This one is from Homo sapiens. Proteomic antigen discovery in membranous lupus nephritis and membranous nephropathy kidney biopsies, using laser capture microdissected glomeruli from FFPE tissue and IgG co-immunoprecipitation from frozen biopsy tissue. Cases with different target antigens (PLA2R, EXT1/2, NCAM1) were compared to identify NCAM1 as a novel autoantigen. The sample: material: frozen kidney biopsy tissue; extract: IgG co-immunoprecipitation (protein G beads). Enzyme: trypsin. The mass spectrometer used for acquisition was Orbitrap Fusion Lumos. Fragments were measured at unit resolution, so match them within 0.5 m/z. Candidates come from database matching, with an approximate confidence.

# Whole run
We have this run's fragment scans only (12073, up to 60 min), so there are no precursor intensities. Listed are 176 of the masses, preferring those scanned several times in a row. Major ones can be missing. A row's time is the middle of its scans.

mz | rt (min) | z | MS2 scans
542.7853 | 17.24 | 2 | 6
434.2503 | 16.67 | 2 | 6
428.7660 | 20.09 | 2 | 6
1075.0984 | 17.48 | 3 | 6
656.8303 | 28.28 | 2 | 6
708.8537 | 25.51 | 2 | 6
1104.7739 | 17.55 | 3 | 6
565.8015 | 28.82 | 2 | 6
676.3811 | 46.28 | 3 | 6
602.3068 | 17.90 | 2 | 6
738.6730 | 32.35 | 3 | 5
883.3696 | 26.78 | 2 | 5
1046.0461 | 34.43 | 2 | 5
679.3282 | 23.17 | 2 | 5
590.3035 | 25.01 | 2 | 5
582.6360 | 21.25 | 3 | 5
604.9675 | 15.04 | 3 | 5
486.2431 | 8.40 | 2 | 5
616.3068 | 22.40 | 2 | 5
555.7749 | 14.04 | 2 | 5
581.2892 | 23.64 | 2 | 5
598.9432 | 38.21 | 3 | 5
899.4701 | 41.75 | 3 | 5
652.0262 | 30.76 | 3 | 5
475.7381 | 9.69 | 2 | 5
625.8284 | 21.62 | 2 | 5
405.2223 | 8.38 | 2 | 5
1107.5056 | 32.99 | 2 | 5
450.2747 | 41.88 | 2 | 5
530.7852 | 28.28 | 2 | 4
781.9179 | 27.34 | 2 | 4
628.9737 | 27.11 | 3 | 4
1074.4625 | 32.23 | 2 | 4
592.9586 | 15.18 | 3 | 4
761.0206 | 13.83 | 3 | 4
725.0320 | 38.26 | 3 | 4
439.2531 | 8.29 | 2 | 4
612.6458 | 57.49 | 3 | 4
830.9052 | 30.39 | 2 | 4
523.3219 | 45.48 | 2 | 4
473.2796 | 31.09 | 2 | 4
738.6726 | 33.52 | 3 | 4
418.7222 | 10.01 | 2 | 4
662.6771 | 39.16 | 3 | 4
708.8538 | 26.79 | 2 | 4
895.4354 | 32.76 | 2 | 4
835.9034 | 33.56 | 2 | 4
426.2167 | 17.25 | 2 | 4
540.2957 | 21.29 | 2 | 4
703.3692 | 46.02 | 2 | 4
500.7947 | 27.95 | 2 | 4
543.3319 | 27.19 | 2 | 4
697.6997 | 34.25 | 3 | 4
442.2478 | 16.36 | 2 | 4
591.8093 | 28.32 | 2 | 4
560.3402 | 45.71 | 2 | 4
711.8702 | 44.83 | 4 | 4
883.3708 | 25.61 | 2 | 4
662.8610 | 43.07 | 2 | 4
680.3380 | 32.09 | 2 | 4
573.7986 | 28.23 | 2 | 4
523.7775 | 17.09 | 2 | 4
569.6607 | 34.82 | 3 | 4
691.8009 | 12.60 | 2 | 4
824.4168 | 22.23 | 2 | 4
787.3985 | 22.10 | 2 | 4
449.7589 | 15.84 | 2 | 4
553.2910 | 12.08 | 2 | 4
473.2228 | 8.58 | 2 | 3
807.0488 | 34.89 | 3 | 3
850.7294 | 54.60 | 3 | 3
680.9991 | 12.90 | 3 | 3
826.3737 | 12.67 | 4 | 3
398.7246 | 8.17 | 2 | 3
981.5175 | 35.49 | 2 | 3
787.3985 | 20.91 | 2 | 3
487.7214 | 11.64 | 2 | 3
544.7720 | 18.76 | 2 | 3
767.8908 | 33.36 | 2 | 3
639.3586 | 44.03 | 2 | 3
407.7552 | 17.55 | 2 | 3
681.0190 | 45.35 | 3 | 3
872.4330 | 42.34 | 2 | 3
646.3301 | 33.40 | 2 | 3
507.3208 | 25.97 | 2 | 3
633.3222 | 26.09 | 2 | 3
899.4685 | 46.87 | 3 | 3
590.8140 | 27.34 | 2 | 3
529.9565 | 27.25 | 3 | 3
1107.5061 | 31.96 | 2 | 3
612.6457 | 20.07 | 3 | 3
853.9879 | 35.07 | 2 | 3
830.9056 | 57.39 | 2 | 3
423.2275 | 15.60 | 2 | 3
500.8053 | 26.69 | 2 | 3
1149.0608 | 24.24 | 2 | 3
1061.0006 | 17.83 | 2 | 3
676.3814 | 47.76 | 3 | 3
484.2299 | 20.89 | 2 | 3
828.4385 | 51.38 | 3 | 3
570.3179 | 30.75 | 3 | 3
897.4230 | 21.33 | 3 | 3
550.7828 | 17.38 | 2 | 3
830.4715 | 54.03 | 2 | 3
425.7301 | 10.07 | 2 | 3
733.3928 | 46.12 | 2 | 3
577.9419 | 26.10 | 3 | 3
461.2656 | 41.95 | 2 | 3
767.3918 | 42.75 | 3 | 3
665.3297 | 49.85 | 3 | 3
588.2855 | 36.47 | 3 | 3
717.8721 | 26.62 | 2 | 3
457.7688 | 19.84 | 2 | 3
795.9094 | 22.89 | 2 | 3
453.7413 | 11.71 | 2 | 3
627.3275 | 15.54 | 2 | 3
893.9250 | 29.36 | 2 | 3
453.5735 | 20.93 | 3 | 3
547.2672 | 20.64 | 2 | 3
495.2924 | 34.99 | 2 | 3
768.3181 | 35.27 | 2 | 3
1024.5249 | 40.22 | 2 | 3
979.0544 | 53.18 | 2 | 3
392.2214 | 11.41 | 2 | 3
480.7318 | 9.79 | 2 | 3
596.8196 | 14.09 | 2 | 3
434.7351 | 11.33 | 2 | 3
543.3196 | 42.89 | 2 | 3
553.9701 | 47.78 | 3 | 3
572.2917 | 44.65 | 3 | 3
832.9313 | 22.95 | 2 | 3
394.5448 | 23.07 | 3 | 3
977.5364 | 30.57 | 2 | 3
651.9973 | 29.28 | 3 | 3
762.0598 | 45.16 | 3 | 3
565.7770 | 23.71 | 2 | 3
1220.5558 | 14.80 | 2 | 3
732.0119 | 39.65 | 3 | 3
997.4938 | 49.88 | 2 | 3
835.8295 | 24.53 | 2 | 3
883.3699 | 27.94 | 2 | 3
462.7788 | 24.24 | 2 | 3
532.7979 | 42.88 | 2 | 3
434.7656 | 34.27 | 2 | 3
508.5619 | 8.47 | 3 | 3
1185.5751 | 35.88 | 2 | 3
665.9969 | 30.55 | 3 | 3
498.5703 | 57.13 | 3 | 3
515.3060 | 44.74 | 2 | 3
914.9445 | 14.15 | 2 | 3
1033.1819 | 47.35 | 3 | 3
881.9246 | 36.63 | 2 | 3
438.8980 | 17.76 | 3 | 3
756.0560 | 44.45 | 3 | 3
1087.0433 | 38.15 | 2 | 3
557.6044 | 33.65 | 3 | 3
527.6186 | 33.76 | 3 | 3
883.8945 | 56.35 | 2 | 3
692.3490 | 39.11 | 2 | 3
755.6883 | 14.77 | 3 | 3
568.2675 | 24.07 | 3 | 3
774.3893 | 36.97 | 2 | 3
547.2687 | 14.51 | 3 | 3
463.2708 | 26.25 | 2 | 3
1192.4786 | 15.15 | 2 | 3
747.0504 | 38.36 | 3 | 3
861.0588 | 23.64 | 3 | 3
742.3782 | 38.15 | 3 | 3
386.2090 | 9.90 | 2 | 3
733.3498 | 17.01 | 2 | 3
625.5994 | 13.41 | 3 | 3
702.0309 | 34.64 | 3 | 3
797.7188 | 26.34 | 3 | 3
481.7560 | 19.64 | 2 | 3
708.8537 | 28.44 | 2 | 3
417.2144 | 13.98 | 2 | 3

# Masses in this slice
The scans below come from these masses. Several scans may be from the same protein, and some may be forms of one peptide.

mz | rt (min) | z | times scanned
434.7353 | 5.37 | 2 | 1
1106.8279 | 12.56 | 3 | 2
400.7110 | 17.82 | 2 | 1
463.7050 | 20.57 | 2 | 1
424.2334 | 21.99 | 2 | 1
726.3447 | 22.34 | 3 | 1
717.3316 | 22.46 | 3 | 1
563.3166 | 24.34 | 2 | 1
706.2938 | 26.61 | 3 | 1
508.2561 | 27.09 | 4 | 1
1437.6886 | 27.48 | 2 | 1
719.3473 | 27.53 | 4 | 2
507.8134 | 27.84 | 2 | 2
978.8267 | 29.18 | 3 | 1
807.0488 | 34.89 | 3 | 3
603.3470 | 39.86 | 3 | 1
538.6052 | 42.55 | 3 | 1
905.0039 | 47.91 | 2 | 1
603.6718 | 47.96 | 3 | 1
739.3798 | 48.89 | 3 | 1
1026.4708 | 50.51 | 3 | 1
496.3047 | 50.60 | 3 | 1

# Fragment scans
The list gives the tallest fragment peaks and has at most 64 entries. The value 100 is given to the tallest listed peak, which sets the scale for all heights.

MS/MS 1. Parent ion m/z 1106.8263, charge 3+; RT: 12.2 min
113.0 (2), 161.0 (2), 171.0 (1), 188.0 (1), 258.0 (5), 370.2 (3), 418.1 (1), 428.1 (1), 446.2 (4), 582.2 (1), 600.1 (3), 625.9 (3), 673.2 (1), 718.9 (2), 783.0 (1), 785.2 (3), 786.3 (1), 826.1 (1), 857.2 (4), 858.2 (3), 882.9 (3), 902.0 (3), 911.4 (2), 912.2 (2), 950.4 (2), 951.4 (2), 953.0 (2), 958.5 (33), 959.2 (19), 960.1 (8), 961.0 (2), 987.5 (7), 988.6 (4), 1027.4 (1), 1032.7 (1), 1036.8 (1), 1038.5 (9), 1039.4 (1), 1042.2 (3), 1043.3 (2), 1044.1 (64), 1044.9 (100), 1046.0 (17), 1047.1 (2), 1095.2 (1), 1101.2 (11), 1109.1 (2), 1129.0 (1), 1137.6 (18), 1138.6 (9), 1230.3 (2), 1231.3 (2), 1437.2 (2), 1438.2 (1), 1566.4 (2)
Match: GM[+15.9949]PGSP[+15.9949]GGP[+15.9949]GSDGKP[+15.9949]GPP[+15.9949]GSQGESGRP[+15.9949]GP[+15.9949]PGPSGPR (confidence 0.30); or GM[+15.9949]PGSP[+15.9949]GGP[+15.9949]GSDGKP[+15.9949]GP[+15.9949]PGSQGESGRP[+15.9949]GPP[+15.9949]GPSGPR (confidence 0.05)
Source protein: Collagen alpha-1(III) chain (COL3A1, P02461), if the peptide is right
Fragment annotation, assuming the first: 446.2 [b5], 625.9 [y13(2+)], 882.9 [y28(3+)], 902.0 [y29(3+)], 912.2 [b11-18], 950.4 [y10], 951.4 [y10+i], 958.5 [y31(3+)], 987.5 [y32(3+)], 1044.9 [y22(2+)], 1109.1 [y23(2+)], 1137.6 [y24(2+)], 1230.3 [b14], 1231.3 [b14+i], 1437.2 [y31(2+)]

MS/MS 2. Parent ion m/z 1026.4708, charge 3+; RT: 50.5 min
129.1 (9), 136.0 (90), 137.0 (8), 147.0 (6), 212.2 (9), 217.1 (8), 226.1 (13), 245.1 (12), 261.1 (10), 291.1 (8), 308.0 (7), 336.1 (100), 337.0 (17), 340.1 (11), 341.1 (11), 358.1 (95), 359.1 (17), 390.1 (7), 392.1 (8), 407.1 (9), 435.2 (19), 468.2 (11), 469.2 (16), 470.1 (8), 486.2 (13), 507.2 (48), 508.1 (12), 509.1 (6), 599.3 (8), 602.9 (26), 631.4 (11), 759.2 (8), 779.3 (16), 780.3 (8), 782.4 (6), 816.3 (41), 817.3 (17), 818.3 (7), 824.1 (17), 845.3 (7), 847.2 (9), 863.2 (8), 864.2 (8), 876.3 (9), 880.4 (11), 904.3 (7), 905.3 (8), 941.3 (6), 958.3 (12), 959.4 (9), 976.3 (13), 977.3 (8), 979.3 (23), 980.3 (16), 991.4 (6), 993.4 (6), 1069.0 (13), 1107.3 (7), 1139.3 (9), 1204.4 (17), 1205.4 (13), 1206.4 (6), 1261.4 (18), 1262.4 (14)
Match: DGYVPFFDPTGTIYNEGPQYGC[+57.0215]IQPNK (confidence 0.99)
Source protein: Extracellular matrix organizing protein FRAS1 (FRAS1, Q86XX4)
Fragment annotation: 129.1 [y1-18], 136.0 [immonium Y], 147.0 [y1], 261.1 [y2], 308.0 [a3], 336.1 [b3], 340.1 [y3-18 or b6(2+)], 341.1 [y3-17], 358.1 [y3], 359.1 [y3+i], 407.1 [a4], 435.2 [b4], 468.2 [y4-18], 469.2 [y4-17], 486.2 [y4], 599.3 [y5], 602.9 [y10(2+)], 631.4 [y11(2+)], 759.2 [y6], 816.3 [y7], 817.3 [y7+i], 941.3 [b8], 979.3 [y8], 980.3 [y8+i], 1069.0 [y19(2+)], 1107.3 [y9], 1139.3 [b10], 1204.4 [y10], 1205.4 [y10+i], 1261.4 [y11], 1262.4 [y11+i]

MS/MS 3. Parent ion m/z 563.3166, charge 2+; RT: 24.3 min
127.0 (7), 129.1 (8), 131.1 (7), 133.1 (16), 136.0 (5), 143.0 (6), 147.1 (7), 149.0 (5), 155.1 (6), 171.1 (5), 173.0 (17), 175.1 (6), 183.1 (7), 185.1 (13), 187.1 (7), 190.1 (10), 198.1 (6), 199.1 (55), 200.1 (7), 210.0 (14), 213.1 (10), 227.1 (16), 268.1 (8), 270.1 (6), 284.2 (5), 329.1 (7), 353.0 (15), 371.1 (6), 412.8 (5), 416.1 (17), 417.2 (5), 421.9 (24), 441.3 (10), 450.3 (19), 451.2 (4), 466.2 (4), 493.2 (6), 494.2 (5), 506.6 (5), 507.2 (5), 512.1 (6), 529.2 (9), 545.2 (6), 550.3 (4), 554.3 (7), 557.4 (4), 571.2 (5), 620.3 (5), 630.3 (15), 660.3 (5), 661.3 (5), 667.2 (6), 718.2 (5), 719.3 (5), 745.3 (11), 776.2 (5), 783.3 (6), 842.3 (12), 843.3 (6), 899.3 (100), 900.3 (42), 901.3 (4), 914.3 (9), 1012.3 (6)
Match: IIGPDTISGPR (confidence 0.99)
Source protein: Extracellular matrix organizing protein FRAS1 (FRAS1, Q86XX4)
Fragment annotation: 175.1 [y1], 199.1 [a2], 210.0 [b2-17], 227.1 [b2], 284.2 [b3], 329.1 [y3], 416.1 [y4], 417.2 [y4+i], 421.9 [y8(2+)], 441.3 [y9-18(2+)], 450.3 [y9(2+)], 529.2 [y5], 554.3 [precursor-18(2+)], 630.3 [y6], 745.3 [y7], 842.3 [y8], 843.3 [y8+i], 899.3 [y9], 900.3 [y9+i]

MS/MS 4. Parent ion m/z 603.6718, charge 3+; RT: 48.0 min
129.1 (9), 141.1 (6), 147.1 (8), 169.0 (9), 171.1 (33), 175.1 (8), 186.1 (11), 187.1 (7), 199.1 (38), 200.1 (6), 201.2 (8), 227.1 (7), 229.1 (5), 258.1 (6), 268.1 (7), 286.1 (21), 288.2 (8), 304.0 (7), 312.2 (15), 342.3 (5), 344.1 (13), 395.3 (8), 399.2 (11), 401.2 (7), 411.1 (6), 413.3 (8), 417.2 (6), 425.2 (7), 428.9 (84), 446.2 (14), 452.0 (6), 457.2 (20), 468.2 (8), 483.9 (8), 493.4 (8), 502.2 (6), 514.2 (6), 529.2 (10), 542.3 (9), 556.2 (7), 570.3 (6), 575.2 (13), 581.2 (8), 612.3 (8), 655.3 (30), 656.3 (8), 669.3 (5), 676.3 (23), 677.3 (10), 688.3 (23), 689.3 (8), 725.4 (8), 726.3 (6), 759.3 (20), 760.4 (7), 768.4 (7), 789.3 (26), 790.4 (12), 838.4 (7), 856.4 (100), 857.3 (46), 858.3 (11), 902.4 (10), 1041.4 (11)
Match: VVILDDLGQPALEGIEK (confidence 0.99)
Source protein: FRAS1-related extracellular matrix protein 2 (FREM2, Q5SZK8)
Fragment annotation: 129.1 [y1-18], 147.1 [y1], 171.1 [a2], 199.1 [b2], 258.1 [y2-18], 288.2 [y5(2+)], 312.2 [b3], 413.3 [b8(2+)], 425.2 [b4], 428.9 [y8(2+)], 446.2 [y4], 468.2 [b9-18(2+)], 483.9 [y9-18(2+)], 575.2 [y5], 655.3 [b6], 656.3 [b6+i], 688.3 [y6], 689.3 [y6+i], 759.3 [y7], 760.4 [y7+i], 768.4 [b7], 838.4 [y8-18], 856.4 [y8], 857.3 [y8+i], 1041.4 [y10]

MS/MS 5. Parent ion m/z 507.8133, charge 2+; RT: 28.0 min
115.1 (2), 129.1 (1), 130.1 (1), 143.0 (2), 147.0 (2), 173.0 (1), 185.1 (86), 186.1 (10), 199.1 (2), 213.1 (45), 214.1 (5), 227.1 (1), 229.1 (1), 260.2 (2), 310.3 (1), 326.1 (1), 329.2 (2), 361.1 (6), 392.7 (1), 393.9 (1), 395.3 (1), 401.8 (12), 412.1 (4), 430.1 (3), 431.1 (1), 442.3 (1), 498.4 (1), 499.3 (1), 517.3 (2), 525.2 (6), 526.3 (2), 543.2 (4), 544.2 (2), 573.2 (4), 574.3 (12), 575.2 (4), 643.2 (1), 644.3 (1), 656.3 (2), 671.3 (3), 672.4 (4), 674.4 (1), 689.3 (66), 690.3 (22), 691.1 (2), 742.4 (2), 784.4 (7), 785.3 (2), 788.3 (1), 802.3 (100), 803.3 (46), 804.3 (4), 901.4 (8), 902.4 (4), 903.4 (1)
Match: VLLDGKEIK (confidence 0.99)
Source protein: ATP-dependent translocase ABCB1 (ABCB1, P08183)
Fragment annotation: 185.1 [a2], 213.1 [b2], 260.2 [y2], 401.8 [y7(2+)], 574.3 [y5], 575.2 [y5+i], 671.3 [y6-18], 672.4 [y6-17], 689.3 [y6], 690.3 [y6+i], 784.4 [y7-18], 802.3 [y7], 803.3 [y7+i]

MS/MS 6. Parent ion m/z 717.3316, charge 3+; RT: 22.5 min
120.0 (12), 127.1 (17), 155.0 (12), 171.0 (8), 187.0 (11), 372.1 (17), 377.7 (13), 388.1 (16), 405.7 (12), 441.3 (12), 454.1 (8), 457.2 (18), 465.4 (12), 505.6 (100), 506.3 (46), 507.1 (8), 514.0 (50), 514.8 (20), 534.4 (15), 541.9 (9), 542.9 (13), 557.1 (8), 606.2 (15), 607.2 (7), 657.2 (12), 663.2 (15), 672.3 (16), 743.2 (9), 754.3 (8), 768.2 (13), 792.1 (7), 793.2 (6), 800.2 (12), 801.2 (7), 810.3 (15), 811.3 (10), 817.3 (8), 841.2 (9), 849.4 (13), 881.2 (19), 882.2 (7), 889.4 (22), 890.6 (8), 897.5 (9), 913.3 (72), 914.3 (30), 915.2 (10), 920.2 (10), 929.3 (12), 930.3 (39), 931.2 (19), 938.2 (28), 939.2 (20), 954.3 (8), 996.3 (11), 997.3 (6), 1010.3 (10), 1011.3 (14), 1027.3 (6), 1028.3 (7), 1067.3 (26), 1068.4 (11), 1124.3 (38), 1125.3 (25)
Match: GEP[+15.9949]GPP[+15.9949]GPAGFAGP[+15.9949]P[+15.9949]GADGQPGAK (confidence 0.35); or GEP[+15.9949]GPP[+15.9949]GP[+15.9949]AGFAGPP[+15.9949]GADGQPGAK (confidence 0.30)
Source protein: Collagen alpha-1(I) chain (COL1A1, P02452), if the peptide is right
Fragment annotation, assuming the first: 120.0 [immonium F], 187.0 [b2], 372.1 [y4], 454.1 [b5], 457.2 [y10(2+)], 514.0 [y11(2+)], 534.4 [b12(2+)], 557.1 [y6], 606.2 [b7-18], 607.2 [b7-18+i], 672.3 [y7], 743.2 [y8], 800.2 [y9], 801.2 [y9+i], 849.4 [b10], 897.5 [y20(2+)], 913.3 [y10], 914.3 [y10+i], 929.3 [b21-18(2+)], 938.2 [b21(2+)], 996.3 [b11], 997.3 [b11+i], 1067.3 [b12], 1068.4 [b12+i], 1124.3 [b13], 1125.3 [b13+i]

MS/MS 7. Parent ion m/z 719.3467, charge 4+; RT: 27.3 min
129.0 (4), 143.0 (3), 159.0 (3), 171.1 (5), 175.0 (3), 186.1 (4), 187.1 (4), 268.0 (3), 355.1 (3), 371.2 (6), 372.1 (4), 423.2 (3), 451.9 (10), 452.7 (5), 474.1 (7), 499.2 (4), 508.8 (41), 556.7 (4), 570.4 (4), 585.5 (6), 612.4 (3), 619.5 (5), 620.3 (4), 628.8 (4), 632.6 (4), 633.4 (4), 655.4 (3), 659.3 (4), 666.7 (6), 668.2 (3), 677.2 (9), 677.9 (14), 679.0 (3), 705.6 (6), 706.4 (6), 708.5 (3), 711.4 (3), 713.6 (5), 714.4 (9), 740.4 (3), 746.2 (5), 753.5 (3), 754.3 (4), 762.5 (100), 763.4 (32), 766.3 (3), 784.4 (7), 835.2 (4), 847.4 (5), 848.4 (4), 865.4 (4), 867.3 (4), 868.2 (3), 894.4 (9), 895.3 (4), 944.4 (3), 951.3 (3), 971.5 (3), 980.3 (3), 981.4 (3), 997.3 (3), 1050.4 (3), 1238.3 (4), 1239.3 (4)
Match: GEQGPP[+15.9949]GPP[+15.9949]GFQGLP[+15.9949]GPSGPAGEVGKP[+15.9949]GER (confidence 0.55); or GEQGP[+15.9949]P[+15.9949]GPPGFQGLP[+15.9949]GPSGPAGEVGKP[+15.9949]GER (confidence 0.10)
Source protein: Collagen alpha-2(I) chain (COL1A2, P08123), if the peptide is right
Fragment annotation, assuming the first: 159.0 [a2], 175.0 [y1], 187.1 [b2], 355.1 [b4-17], 451.9 [b5-17 or y14(3+)], 474.1 [y4], 508.8 [y16(3+)], 659.3 [y6], 677.2 [y14(2+)], 762.5 [y16(2+)], 847.4 [y18(2+)], 944.4 [y9]

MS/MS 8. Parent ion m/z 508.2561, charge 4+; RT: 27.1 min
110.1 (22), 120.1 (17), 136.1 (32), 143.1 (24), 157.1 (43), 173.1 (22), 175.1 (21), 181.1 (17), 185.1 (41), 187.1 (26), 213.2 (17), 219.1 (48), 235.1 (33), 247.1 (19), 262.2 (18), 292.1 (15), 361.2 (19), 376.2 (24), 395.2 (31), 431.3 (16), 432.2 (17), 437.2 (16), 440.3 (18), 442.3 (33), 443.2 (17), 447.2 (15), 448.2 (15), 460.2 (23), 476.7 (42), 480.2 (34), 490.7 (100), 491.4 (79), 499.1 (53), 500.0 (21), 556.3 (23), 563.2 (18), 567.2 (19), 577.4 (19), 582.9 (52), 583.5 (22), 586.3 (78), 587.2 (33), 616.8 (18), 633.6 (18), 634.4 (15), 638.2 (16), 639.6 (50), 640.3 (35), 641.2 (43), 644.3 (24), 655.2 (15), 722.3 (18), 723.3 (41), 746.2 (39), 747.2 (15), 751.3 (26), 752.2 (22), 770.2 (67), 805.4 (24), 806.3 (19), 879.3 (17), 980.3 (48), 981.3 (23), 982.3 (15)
Match: IAVHSQDVSIPHC[+57.0215]PAGWR (confidence 0.99)
Source protein: Collagen alpha-2(IV) chain (COL4A2, P08572)
Fragment annotation: 110.1 [immonium H], 157.1 [a2 or y1-18], 175.1 [y1], 181.1 [y2(2+)], 185.1 [b2], 361.2 [y2], 376.2 [b7(2+)], 442.3 [y7(2+)], 490.7 [y8(2+)], 582.9 [y15(3+)], 586.3 [y5], 587.2 [y5+i], 640.3 [y11(2+)], 723.3 [b13(2+) or a7], 746.2 [y6], 747.2 [y6+i], 751.3 [b7], 805.4 [y14(2+)], 980.3 [y8], 981.3 [y8+i]

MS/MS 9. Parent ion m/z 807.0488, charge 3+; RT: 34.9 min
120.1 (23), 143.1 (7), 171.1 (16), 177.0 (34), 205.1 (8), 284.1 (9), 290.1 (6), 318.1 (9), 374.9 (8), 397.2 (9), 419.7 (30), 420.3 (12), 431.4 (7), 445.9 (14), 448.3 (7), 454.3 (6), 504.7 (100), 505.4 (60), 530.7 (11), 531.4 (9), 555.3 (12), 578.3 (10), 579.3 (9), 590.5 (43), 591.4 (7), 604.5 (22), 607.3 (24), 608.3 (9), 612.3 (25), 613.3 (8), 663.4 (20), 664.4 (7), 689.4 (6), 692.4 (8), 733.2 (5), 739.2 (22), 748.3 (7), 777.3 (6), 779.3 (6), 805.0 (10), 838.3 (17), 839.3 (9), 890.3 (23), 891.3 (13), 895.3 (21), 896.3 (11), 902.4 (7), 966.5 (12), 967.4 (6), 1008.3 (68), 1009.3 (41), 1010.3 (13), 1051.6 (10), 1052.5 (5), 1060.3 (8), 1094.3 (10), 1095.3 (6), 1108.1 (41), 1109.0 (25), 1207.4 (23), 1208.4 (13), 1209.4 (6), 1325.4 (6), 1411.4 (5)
Match: GFP[+15.9949]GLEGHP[+15.9949]GLP[+15.9949]GFP[+15.9949]GPEGPP[+15.9949]GP[+15.9949]R (confidence 0.35); or GFP[+15.9949]GLEGHP[+15.9949]GLP[+15.9949]GFP[+15.9949]GPEGP[+15.9949]P[+15.9949]GPR (confidence 0.35)
Source protein: Collagen alpha-5(IV) chain (COL4A5, P29400), if the peptide is right
Fragment annotation, assuming the first: 120.1 [immonium F], 177.0 [a2], 205.1 [b2], 290.1 [a3], 318.1 [b3], 374.9 [b4], 419.7 [y8(2+)], 448.3 [y9(2+)], 504.7 [y10(2+)], 555.3 [y5], 578.3 [y11(2+)], 604.5 [b12(2+)], 607.3 [y12(2+)], 612.3 [y6], 613.3 [y6+i], 663.4 [y13(2+)], 739.2 [y22(3+) or y15-18(2+)], 748.3 [y15(2+)], 805.0 [y16(2+)], 838.3 [y8], 839.3 [y8+i], 895.3 [y9], 896.3 [y9+i], 966.5 [y19(2+)], 1008.3 [y10], 1009.3 [y10+i], 1051.6 [y21(2+)], 1094.3 [b11], 1095.3 [b11+i], 1108.1 [y22(2+)], 1207.4 [b12], 1208.4 [b12+i], 1325.4 [y13], 1411.4 [b14]

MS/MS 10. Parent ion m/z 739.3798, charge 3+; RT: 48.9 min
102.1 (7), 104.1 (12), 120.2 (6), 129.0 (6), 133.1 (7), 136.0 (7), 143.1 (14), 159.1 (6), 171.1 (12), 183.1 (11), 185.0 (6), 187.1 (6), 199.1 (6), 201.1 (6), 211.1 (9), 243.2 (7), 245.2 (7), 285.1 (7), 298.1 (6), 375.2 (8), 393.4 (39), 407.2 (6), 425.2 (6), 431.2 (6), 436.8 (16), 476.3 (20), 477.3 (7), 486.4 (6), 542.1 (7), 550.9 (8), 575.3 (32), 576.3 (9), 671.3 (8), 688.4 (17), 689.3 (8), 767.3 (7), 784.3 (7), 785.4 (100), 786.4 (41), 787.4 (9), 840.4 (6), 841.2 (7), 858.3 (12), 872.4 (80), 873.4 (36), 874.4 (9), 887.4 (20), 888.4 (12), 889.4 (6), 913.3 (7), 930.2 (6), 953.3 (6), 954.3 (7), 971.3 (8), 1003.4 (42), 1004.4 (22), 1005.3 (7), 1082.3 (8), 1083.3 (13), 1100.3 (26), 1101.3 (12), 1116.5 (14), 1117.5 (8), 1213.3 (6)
Match: AVNTNGDEGLELMSPIVTISR (confidence 0.99)
Source protein: FRAS1-related extracellular matrix protein 2 (FREM2, Q5SZK8)
Fragment annotation: 104.1 [immonium M], 143.1 [a2 or b3(2+)], 171.1 [b2], 285.1 [b3], 375.2 [y3], 393.4 [y7(2+)], 436.8 [y8(2+)], 476.3 [y4], 486.4 [b10(2+)], 575.3 [y5], 576.3 [y5+i], 688.4 [y6], 689.3 [y6+i], 784.3 [b8-17], 785.4 [y7], 786.4 [y7+i], 840.4 [b9-18], 841.2 [b9-17], 858.3 [b9], 872.4 [y8], 873.4 [y8+i], 954.3 [b10-17], 971.3 [b10], 1003.4 [y9], 1004.4 [y9+i], 1100.3 [b11], 1101.3 [b11+i], 1116.5 [y10], 1117.5 [y10+i]

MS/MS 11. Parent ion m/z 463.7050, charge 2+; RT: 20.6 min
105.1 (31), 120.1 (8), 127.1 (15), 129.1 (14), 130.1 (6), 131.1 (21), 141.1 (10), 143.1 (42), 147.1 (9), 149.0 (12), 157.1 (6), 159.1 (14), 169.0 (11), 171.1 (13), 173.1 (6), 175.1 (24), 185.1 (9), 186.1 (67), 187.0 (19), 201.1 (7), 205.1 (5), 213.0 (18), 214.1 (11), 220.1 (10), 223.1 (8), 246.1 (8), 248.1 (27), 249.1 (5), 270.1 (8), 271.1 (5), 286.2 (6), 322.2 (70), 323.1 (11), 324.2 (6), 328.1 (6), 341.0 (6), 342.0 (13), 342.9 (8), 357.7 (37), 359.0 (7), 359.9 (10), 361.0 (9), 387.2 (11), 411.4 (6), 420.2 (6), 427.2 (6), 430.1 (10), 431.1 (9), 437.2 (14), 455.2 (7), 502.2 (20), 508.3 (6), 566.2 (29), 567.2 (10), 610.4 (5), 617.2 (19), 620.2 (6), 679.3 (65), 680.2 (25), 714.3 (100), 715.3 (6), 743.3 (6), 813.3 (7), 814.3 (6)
Match: SC[+57.0215]LEDFR (confidence 0.99)
Source protein: Collagen alpha-2(IV) chain (COL4A2, P08572) (or a close relative)
Fragment annotation: 120.1 [immonium F], 157.1 [y1-18], 175.1 [y1], 220.1 [a2], 248.1 [b2], 322.2 [y2], 437.2 [y3], 566.2 [y4], 567.2 [y4+i], 679.3 [y5], 680.2 [y5+i]

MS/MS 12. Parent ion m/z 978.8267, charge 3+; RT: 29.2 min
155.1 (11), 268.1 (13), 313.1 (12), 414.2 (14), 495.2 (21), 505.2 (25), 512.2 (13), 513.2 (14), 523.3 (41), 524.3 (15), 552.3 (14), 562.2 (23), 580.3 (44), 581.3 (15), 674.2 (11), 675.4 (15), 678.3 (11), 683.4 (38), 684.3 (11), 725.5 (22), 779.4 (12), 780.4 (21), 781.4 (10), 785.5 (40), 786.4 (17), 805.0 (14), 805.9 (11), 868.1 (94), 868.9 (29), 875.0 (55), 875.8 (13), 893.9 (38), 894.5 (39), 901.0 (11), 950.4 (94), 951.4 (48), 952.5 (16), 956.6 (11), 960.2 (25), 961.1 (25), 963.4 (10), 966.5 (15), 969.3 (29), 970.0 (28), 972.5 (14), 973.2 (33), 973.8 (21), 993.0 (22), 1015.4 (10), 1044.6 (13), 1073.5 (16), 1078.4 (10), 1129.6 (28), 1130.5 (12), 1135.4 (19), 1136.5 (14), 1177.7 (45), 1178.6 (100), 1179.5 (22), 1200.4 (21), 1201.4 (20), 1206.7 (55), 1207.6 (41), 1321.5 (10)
Match: GPTGPIGPP[+15.9949]GPAGQP[+15.9949]GDKGEGGAPGLP[+15.9949]GIAGPR (confidence 0.70)
Source protein: Collagen alpha-1(III) chain (COL3A1, P02461), if the peptide is right
Fragment annotation: 155.1 [b2], 313.1 [b4], 495.2 [y5-18 or a6], 505.2 [b6-18], 513.2 [y5], 523.3 [b6], 524.3 [b6+i], 552.3 [y6-18 or a7], 562.2 [b7-18], 580.3 [b7], 581.3 [b7+i], 683.4 [y7], 684.3 [y7+i], 725.5 [y16(2+)], 779.4 [y8-17], 805.0 [y27(3+)], 868.1 [y19(2+)], 875.0 [y29(3+)], 893.9 [y30(3+)], 950.4 [y10], 951.4 [y10+i], 973.2 [precursor-18(3+)], 993.0 [b23(2+)], 1015.4 [b12], 1044.6 [y23(2+) or a13], 1073.5 [y24(2+)], 1078.4 [y12], 1129.6 [y25(2+)], 1135.4 [y13], 1136.5 [y13+i], 1177.7 [y26(2+)], 1200.4 [b14], 1206.7 [y27(2+)], 1321.5 [y15]

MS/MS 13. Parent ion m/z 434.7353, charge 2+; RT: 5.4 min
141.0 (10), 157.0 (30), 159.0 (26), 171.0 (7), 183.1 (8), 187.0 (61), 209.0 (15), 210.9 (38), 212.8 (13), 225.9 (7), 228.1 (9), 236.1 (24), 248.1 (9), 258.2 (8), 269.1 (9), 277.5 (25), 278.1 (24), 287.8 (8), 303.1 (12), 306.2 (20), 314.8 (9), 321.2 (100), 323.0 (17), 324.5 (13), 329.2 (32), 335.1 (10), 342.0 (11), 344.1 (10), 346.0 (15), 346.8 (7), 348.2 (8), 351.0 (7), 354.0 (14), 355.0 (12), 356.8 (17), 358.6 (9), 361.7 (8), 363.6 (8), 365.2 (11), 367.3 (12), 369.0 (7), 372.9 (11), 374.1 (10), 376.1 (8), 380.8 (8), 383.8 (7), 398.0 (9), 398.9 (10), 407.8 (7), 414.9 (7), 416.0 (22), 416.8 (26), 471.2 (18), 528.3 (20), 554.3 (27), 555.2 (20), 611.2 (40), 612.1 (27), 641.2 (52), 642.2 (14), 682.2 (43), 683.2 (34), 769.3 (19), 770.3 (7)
Match: VSQHEIR (confidence 0.65)
Source protein: Fibrous sheath-interacting protein 2 (FSIP2, Q5CZC0), if the peptide is right
Fragment annotation: 157.0 [y1-18], 159.0 [a2], 187.0 [b2], 376.1 [y6-18(2+)], 554.3 [y4], 682.2 [y5], 769.3 [y6], 770.3 [y6+i]

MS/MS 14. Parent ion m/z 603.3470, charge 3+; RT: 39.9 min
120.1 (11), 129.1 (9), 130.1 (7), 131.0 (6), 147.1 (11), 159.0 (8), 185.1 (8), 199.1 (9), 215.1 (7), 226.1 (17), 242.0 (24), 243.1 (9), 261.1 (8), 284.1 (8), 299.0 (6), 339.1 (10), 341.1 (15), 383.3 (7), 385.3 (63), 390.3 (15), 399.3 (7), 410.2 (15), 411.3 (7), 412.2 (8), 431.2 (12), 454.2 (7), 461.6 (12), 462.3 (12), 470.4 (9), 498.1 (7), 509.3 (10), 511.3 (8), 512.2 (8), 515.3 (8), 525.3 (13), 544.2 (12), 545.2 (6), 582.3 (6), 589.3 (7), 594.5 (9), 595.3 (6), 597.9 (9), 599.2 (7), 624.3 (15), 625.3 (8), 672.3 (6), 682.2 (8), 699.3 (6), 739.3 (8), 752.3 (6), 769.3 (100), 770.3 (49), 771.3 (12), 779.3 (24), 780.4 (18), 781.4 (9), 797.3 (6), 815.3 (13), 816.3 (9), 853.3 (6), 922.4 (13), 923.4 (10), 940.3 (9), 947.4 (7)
Match: IQVLAVDNSVPQIAVNK (confidence 0.99)
Source protein: FRAS1-related extracellular matrix protein 2 (FREM2, Q5SZK8)
Fragment annotation: 129.1 [y1-18], 147.1 [y1], 242.0 [b2], 261.1 [y2], 341.1 [b3], 385.3 [y7(2+)], 431.2 [y4], 454.2 [b4], 511.3 [b10-18(2+)], 525.3 [b5], 544.2 [y5], 624.3 [b6], 625.3 [b6+i], 672.3 [y6], 739.3 [b7], 752.3 [y7-17], 769.3 [y7], 770.3 [y7+i], 853.3 [b8], 940.3 [b9]

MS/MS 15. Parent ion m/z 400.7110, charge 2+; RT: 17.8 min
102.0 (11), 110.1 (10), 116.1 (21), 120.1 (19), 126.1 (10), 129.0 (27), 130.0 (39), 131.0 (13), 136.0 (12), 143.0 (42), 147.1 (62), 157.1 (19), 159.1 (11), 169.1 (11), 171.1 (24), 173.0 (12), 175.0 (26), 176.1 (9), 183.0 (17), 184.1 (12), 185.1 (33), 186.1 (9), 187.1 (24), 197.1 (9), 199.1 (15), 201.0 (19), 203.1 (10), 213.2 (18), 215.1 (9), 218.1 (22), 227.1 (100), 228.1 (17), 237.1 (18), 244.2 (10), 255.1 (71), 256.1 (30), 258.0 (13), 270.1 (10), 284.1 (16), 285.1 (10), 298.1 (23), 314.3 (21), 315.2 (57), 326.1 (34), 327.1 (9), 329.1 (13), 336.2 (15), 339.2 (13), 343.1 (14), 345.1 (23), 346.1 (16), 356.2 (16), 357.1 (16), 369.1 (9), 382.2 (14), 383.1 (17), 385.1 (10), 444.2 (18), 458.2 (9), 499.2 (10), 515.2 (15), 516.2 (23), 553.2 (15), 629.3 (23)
Match: LGGEEPAK (confidence 0.98)
Source protein: Glutamate-rich protein 3 (ERICH3, Q5RHP9)
Fragment annotation: 129.0 [y1-18], 130.0 [y1-17], 143.0 [a2], 147.1 [y1], 171.1 [b2], 201.0 [y2-17], 218.1 [y2], 228.1 [b3], 298.1 [y3-17], 315.2 [y3], 357.1 [b4], 444.2 [y4]

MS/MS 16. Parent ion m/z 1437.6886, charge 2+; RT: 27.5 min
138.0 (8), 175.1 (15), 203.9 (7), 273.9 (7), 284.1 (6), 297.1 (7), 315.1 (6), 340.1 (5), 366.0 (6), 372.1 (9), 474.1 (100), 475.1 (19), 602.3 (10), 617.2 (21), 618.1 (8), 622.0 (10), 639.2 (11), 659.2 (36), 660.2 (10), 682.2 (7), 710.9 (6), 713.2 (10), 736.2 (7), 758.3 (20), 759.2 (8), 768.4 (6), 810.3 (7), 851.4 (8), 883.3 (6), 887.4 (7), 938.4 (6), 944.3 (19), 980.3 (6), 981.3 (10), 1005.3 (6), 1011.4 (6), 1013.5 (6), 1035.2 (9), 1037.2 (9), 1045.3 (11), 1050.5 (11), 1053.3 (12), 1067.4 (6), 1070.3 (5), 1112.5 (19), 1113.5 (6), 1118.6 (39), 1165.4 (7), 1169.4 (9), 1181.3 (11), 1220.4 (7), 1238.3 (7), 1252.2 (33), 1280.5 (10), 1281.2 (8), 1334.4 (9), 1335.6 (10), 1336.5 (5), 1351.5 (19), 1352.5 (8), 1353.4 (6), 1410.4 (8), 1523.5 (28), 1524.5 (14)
Match: GEQGPP[+15.9949]GPP[+15.9949]GFQGLP[+15.9949]GPSGPAGEVGKP[+15.9949]GER (confidence 0.70)
Source protein: Collagen alpha-2(I) chain (COL1A2, P08123), if the peptide is right
Fragment annotation: 175.1 [y1], 297.1 [b3-18], 315.1 [b3], 372.1 [b4], 474.1 [y4], 475.1 [y4+i], 602.3 [y5], 622.0 [b7-17], 639.2 [b7], 659.2 [y6], 660.2 [y6+i], 736.2 [b8], 758.3 [y7], 759.2 [y7+i], 887.4 [y8], 944.3 [y9], 1013.5 [y21(2+)], 1035.2 [b11-18], 1053.3 [b11], 1112.5 [y11], 1113.5 [y11+i], 1118.6 [y23(2+)], 1169.4 [y12], 1181.3 [b12], 1220.4 [b13-18], 1238.3 [b13], 1252.2 [y26(2+)], 1280.5 [y27(2+)], 1334.4 [b14-17], 1335.6 [y14-18 or y28-18(2+)], 1351.5 [b14], 1352.5 [b14+i], 1523.5 [y16], 1524.5 [y16+i]

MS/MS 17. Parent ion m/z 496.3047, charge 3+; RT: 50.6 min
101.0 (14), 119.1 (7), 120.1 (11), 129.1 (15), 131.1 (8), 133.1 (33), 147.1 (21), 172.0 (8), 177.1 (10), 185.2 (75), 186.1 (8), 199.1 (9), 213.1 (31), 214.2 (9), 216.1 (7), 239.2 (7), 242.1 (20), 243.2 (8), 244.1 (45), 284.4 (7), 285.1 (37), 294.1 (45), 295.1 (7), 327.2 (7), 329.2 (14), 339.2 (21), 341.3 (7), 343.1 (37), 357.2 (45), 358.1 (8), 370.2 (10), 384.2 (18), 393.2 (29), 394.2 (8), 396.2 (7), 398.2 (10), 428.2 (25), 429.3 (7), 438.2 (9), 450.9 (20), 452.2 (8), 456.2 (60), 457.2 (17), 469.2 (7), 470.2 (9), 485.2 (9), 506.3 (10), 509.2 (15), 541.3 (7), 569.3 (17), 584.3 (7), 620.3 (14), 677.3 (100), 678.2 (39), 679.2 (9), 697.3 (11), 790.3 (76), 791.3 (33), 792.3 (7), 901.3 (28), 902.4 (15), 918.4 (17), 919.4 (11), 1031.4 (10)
Match: VISGVLQLGNIVFK (confidence 0.90); or QKISEAFVKIPVK (confidence 0.05)
Source protein: Myosin-9 (MYH9, P35579)
Fragment annotation, assuming the first: 120.1 [immonium F], 129.1 [y1-18], 147.1 [y1], 185.2 [a2], 213.1 [b2], 285.1 [b6(2+)], 294.1 [y2], 329.2 [a4], 339.2 [b4-18 or y6(2+)], 357.2 [b4], 358.1 [b4+i], 393.2 [y3], 394.2 [y3+i], 396.2 [y7(2+)], 428.2 [a5], 438.2 [b5-18], 456.2 [b5], 457.2 [b5+i], 506.3 [y4], 541.3 [a6], 569.3 [b6], 620.3 [y5], 677.3 [y6], 678.2 [y6+i], 697.3 [b7], 790.3 [y7], 791.3 [y7+i], 918.4 [y8], 919.4 [y8+i], 1031.4 [y9]

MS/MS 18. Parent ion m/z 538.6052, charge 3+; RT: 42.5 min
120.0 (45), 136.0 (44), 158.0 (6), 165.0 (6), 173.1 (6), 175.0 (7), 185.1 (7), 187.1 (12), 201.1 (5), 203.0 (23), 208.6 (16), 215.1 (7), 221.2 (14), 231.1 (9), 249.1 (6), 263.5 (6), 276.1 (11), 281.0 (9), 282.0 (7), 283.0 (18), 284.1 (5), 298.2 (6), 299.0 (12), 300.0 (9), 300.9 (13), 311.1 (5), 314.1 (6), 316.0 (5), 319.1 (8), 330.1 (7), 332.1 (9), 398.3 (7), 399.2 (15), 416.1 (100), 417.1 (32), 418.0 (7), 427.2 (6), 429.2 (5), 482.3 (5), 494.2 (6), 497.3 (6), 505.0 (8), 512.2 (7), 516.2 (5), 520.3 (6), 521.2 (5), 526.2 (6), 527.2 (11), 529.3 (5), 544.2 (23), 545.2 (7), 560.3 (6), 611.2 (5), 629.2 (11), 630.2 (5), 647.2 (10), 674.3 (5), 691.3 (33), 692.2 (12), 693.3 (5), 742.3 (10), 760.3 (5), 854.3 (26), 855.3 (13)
Match: MVTLDSIYFQPGSR (confidence 0.99)
Source protein: FRAS1-related extracellular matrix protein 2 (FREM2, Q5SZK8)
Fragment annotation: 120.0 [immonium F], 136.0 [immonium Y], 158.0 [y1-17], 175.0 [y1], 203.0 [a2], 208.6 [y4(2+)], 231.1 [b2], 314.1 [b3-18], 319.1 [y3], 332.1 [b3], 399.2 [y4-17], 416.1 [y4], 417.1 [y4+i], 427.2 [b4-18], 526.2 [y5-18], 544.2 [y5], 545.2 [y5+i], 560.3 [b5], 629.2 [b6-18], 630.2 [b6-18+i], 647.2 [b6], 674.3 [y6-17], 691.3 [y6], 742.3 [b7-18 or y13(2+)], 760.3 [b7], 854.3 [y7], 855.3 [y7+i]

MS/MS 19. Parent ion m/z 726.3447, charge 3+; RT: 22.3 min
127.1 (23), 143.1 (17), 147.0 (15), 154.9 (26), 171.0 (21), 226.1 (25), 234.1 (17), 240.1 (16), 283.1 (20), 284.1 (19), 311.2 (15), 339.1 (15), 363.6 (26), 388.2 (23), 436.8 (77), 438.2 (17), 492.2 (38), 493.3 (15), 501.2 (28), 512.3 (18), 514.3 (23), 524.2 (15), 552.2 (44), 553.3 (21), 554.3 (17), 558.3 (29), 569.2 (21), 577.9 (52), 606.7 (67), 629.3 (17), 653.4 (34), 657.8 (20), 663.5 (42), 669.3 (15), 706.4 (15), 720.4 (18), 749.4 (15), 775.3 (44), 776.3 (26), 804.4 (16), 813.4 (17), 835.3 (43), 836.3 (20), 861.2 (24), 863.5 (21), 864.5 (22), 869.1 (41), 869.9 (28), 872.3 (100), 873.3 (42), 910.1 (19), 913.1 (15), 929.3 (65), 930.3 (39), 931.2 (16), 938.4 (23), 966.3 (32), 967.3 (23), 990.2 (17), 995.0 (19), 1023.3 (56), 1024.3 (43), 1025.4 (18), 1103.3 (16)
Match: RGPP[+15.9949]GAPGEMGPQGPPGEP[+15.9949]GFR (confidence 0.35)
Source protein: Collagen alpha-2(IV) chain (COL4A2, P08572), if the peptide is right
Fragment annotation: 283.1 [a3], 311.2 [b3 or y5(2+)], 388.2 [y7(2+)], 436.8 [y8(2+)], 492.2 [y4], 493.3 [y4+i], 512.3 [b11(2+)], 524.2 [a6], 552.2 [b6], 553.3 [b6+i], 577.9 [y11(2+)], 606.7 [y12(2+)], 653.4 [b14(2+)], 706.4 [b8], 720.4 [precursor-18(3+)], 775.3 [y7], 776.3 [y7+i], 804.4 [y16-18(2+)], 813.4 [y16(2+)], 835.3 [b9], 836.3 [b9+i], 872.3 [y8], 873.3 [y8+i], 929.3 [y9], 930.3 [y9+i], 938.4 [a10], 966.3 [b10], 967.3 [b10+i], 1023.3 [b11], 1024.3 [b11+i]

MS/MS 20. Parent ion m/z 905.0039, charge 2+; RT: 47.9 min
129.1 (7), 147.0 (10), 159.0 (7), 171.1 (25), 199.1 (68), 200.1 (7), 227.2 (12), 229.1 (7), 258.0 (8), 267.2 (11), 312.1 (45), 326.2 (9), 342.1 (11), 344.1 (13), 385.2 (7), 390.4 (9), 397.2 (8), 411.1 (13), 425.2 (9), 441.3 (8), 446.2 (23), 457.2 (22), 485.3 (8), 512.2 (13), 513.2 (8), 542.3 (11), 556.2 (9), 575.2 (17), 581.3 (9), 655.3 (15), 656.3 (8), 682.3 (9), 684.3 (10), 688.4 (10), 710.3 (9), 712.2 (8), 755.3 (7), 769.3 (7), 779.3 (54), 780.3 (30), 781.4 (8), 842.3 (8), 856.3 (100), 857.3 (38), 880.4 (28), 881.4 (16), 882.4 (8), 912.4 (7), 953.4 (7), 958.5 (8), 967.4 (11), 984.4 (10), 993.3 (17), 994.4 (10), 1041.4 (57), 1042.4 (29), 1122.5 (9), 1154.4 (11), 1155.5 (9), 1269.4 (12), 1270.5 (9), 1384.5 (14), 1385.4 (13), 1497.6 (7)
Same neutral mass as scan 4, in a different charge state and at about the same time. Recurring here: that scan's b4, b6, y1, y4, y5, y6, y8 and y10.
Match: VVILDDLGQPALEGIEK (confidence 0.99)
Source protein: FRAS1-related extracellular matrix protein 2 (FREM2, Q5SZK8)
Fragment annotation: 129.1 [y1-18], 147.0 [y1], 171.1 [a2], 199.1 [b2], 258.0 [y2-18], 312.1 [b3], 397.2 [a4], 425.2 [b4], 446.2 [y4], 512.2 [a5], 575.2 [y5], 655.3 [b6], 656.3 [b6+i], 688.4 [y6], 856.3 [y8], 857.3 [y8+i], 953.4 [b9], 967.4 [y9-17], 984.4 [y9], 1041.4 [y10], 1042.4 [y10+i], 1154.4 [y11], 1155.5 [y11+i], 1269.4 [y12], 1270.5 [y12+i], 1384.5 [y13], 1385.4 [y13+i], 1497.6 [y14]

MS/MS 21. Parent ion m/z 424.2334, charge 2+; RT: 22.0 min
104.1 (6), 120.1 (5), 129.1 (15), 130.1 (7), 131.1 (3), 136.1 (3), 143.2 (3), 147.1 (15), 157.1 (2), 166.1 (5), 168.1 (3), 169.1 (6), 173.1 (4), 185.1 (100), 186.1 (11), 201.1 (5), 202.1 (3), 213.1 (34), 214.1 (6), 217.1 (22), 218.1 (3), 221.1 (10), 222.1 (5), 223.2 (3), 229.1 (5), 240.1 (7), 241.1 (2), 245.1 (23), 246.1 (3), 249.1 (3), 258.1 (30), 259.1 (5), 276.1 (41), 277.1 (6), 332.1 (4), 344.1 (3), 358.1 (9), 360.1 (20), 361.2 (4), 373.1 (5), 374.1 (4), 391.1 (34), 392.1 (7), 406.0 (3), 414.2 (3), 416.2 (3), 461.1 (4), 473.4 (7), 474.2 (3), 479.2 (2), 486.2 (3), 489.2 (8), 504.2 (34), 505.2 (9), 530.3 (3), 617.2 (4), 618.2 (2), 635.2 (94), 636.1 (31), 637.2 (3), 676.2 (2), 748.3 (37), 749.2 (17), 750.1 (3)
Match: VLMLDEK (confidence 0.99)
Source protein: Glycine amidinotransferase, mitochondrial (GATM, P50440)
Fragment annotation: 104.1 [immonium M], 129.1 [y1-18], 147.1 [y1], 185.1 [a2], 213.1 [b2], 258.1 [y2-18], 276.1 [y2], 344.1 [b3], 373.1 [y3-18], 391.1 [y3], 392.1 [y3+i], 486.2 [y4-18], 504.2 [y4], 505.2 [y4+i], 617.2 [y5-18], 635.2 [y5], 636.1 [y5+i], 748.3 [y6], 749.2 [y6+i]

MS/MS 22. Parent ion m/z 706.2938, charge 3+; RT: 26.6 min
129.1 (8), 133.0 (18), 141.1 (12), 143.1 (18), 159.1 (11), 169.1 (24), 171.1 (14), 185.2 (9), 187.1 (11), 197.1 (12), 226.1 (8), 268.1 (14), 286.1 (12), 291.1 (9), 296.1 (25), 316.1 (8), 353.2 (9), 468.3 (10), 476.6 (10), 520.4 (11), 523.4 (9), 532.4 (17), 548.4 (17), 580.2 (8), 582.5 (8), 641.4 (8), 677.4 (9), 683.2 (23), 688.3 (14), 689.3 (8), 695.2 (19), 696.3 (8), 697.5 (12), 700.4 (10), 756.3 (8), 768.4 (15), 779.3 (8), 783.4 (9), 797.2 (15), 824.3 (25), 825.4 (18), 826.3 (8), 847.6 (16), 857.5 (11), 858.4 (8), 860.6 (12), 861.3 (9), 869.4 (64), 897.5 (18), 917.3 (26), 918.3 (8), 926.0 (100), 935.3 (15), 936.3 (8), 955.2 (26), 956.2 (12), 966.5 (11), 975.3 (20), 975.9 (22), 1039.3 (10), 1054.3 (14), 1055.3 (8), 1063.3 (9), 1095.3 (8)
Match: C[+57.0215]YTQSHSAQVMEDFEER (confidence 0.90)
Source protein: Extracellular matrix organizing protein FRAS1 (FRAS1, Q86XX4)
Fragment annotation: 133.0 [a1], 286.1 [y2-18], 296.1 [a2], 468.3 [b8(2+)], 532.4 [b9(2+)], 580.2 [y4], 582.5 [y9-18(2+)], 695.2 [y5], 696.3 [y5+i], 700.4 [precursor-18(3+)], 824.3 [y6], 897.5 [y15(2+)], 935.3 [b8], 936.3 [b8+i], 955.2 [y7], 956.2 [y7+i], 1054.3 [y8], 1055.3 [y8+i], 1063.3 [b9]

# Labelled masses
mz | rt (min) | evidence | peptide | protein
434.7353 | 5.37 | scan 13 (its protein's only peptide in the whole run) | VSQHEIR (uncertain) | FSIP2, if the peptide is right (rests on one peptide)
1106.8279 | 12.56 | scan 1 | GM[+15.9949]PGSP[+15.9949]GGP[+15.9949]GSDGKP[+15.9949]GPP[+15.9949]GSQGESGRP[+15.9949]GP[+15.9949]PGPSGPR (only a guess) | COL3A1, if the peptide is right
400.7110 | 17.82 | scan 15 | LGGEEPAK | ERICH3
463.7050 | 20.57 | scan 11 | SC[+57.0215]LEDFR | COL4A2 (or a close relative)
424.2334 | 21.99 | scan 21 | VLMLDEK | GATM
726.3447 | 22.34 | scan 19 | RGPP[+15.9949]GAPGEMGPQGPPGEP[+15.9949]GFR (only a guess) | COL4A2, if the peptide is right
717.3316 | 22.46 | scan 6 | GEP[+15.9949]GPP[+15.9949]GPAGFAGP[+15.9949]P[+15.9949]GADGQPGAK (only a guess) | COL1A1, if the peptide is right
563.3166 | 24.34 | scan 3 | IIGPDTISGPR | FRAS1
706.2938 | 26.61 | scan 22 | C[+57.0215]YTQSHSAQVMEDFEER | FRAS1
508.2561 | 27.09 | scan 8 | IAVHSQDVSIPHC[+57.0215]PAGWR | COL4A2
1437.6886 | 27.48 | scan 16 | GEQGPP[+15.9949]GPP[+15.9949]GFQGLP[+15.9949]GPSGPAGEVGKP[+15.9949]GER (uncertain) | COL1A2, if the peptide is right
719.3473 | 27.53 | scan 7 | GEQGPP[+15.9949]GPP[+15.9949]GFQGLP[+15.9949]GPSGPAGEVGKP[+15.9949]GER (uncertain) | COL1A2, if the peptide is right
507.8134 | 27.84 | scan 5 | VLLDGKEIK | ABCB1
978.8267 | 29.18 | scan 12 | GPTGPIGPP[+15.9949]GPAGQP[+15.9949]GDKGEGGAPGLP[+15.9949]GIAGPR (uncertain) | COL3A1, if the peptide is right
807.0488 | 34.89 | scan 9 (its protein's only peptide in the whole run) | GFP[+15.9949]GLEGHP[+15.9949]GLP[+15.9949]GFP[+15.9949]GPEGPP[+15.9949]GP[+15.9949]R (only a guess) | COL4A5, if the peptide is right (rests on one peptide)
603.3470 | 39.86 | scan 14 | IQVLAVDNSVPQIAVNK | FREM2
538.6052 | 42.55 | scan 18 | MVTLDSIYFQPGSR | FREM2
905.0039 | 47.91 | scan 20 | VVILDDLGQPALEGIEK | FREM2
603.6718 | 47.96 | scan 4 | VVILDDLGQPALEGIEK | FREM2
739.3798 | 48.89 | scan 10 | AVNTNGDEGLELMSPIVTISR | FREM2
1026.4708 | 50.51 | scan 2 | DGYVPFFDPTGTIYNEGPQYGC[+57.0215]IQPNK | FRAS1
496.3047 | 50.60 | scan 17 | VISGVLQLGNIVFK | MYH9

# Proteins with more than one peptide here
- Scans 2, 3 and 22: 3 peptides of Extracellular matrix organizing protein FRAS1 (FRAS1, Q86XX4). These scans cover residues 2951-2967, 3727-3753 and 3825-3835 of its 4008 residues.
- Scans 4, 10, 14, 18 and 20: 4 peptides of FRAS1-related extracellular matrix protein 2 (FREM2, Q5SZK8). These scans cover residues 1646-1662, 2081-2097, 2464-2477 and 2484-2504 of its 3169 residues.
- Scans 8 and 11: 2 peptides of Collagen alpha-2(IV) chain (COL4A2, P08572). These scans cover residues 1600-1617 and 1645-1651 of its 1712 residues. 1 of the peptides could also come from a close relative. Scan 19 may belong here too.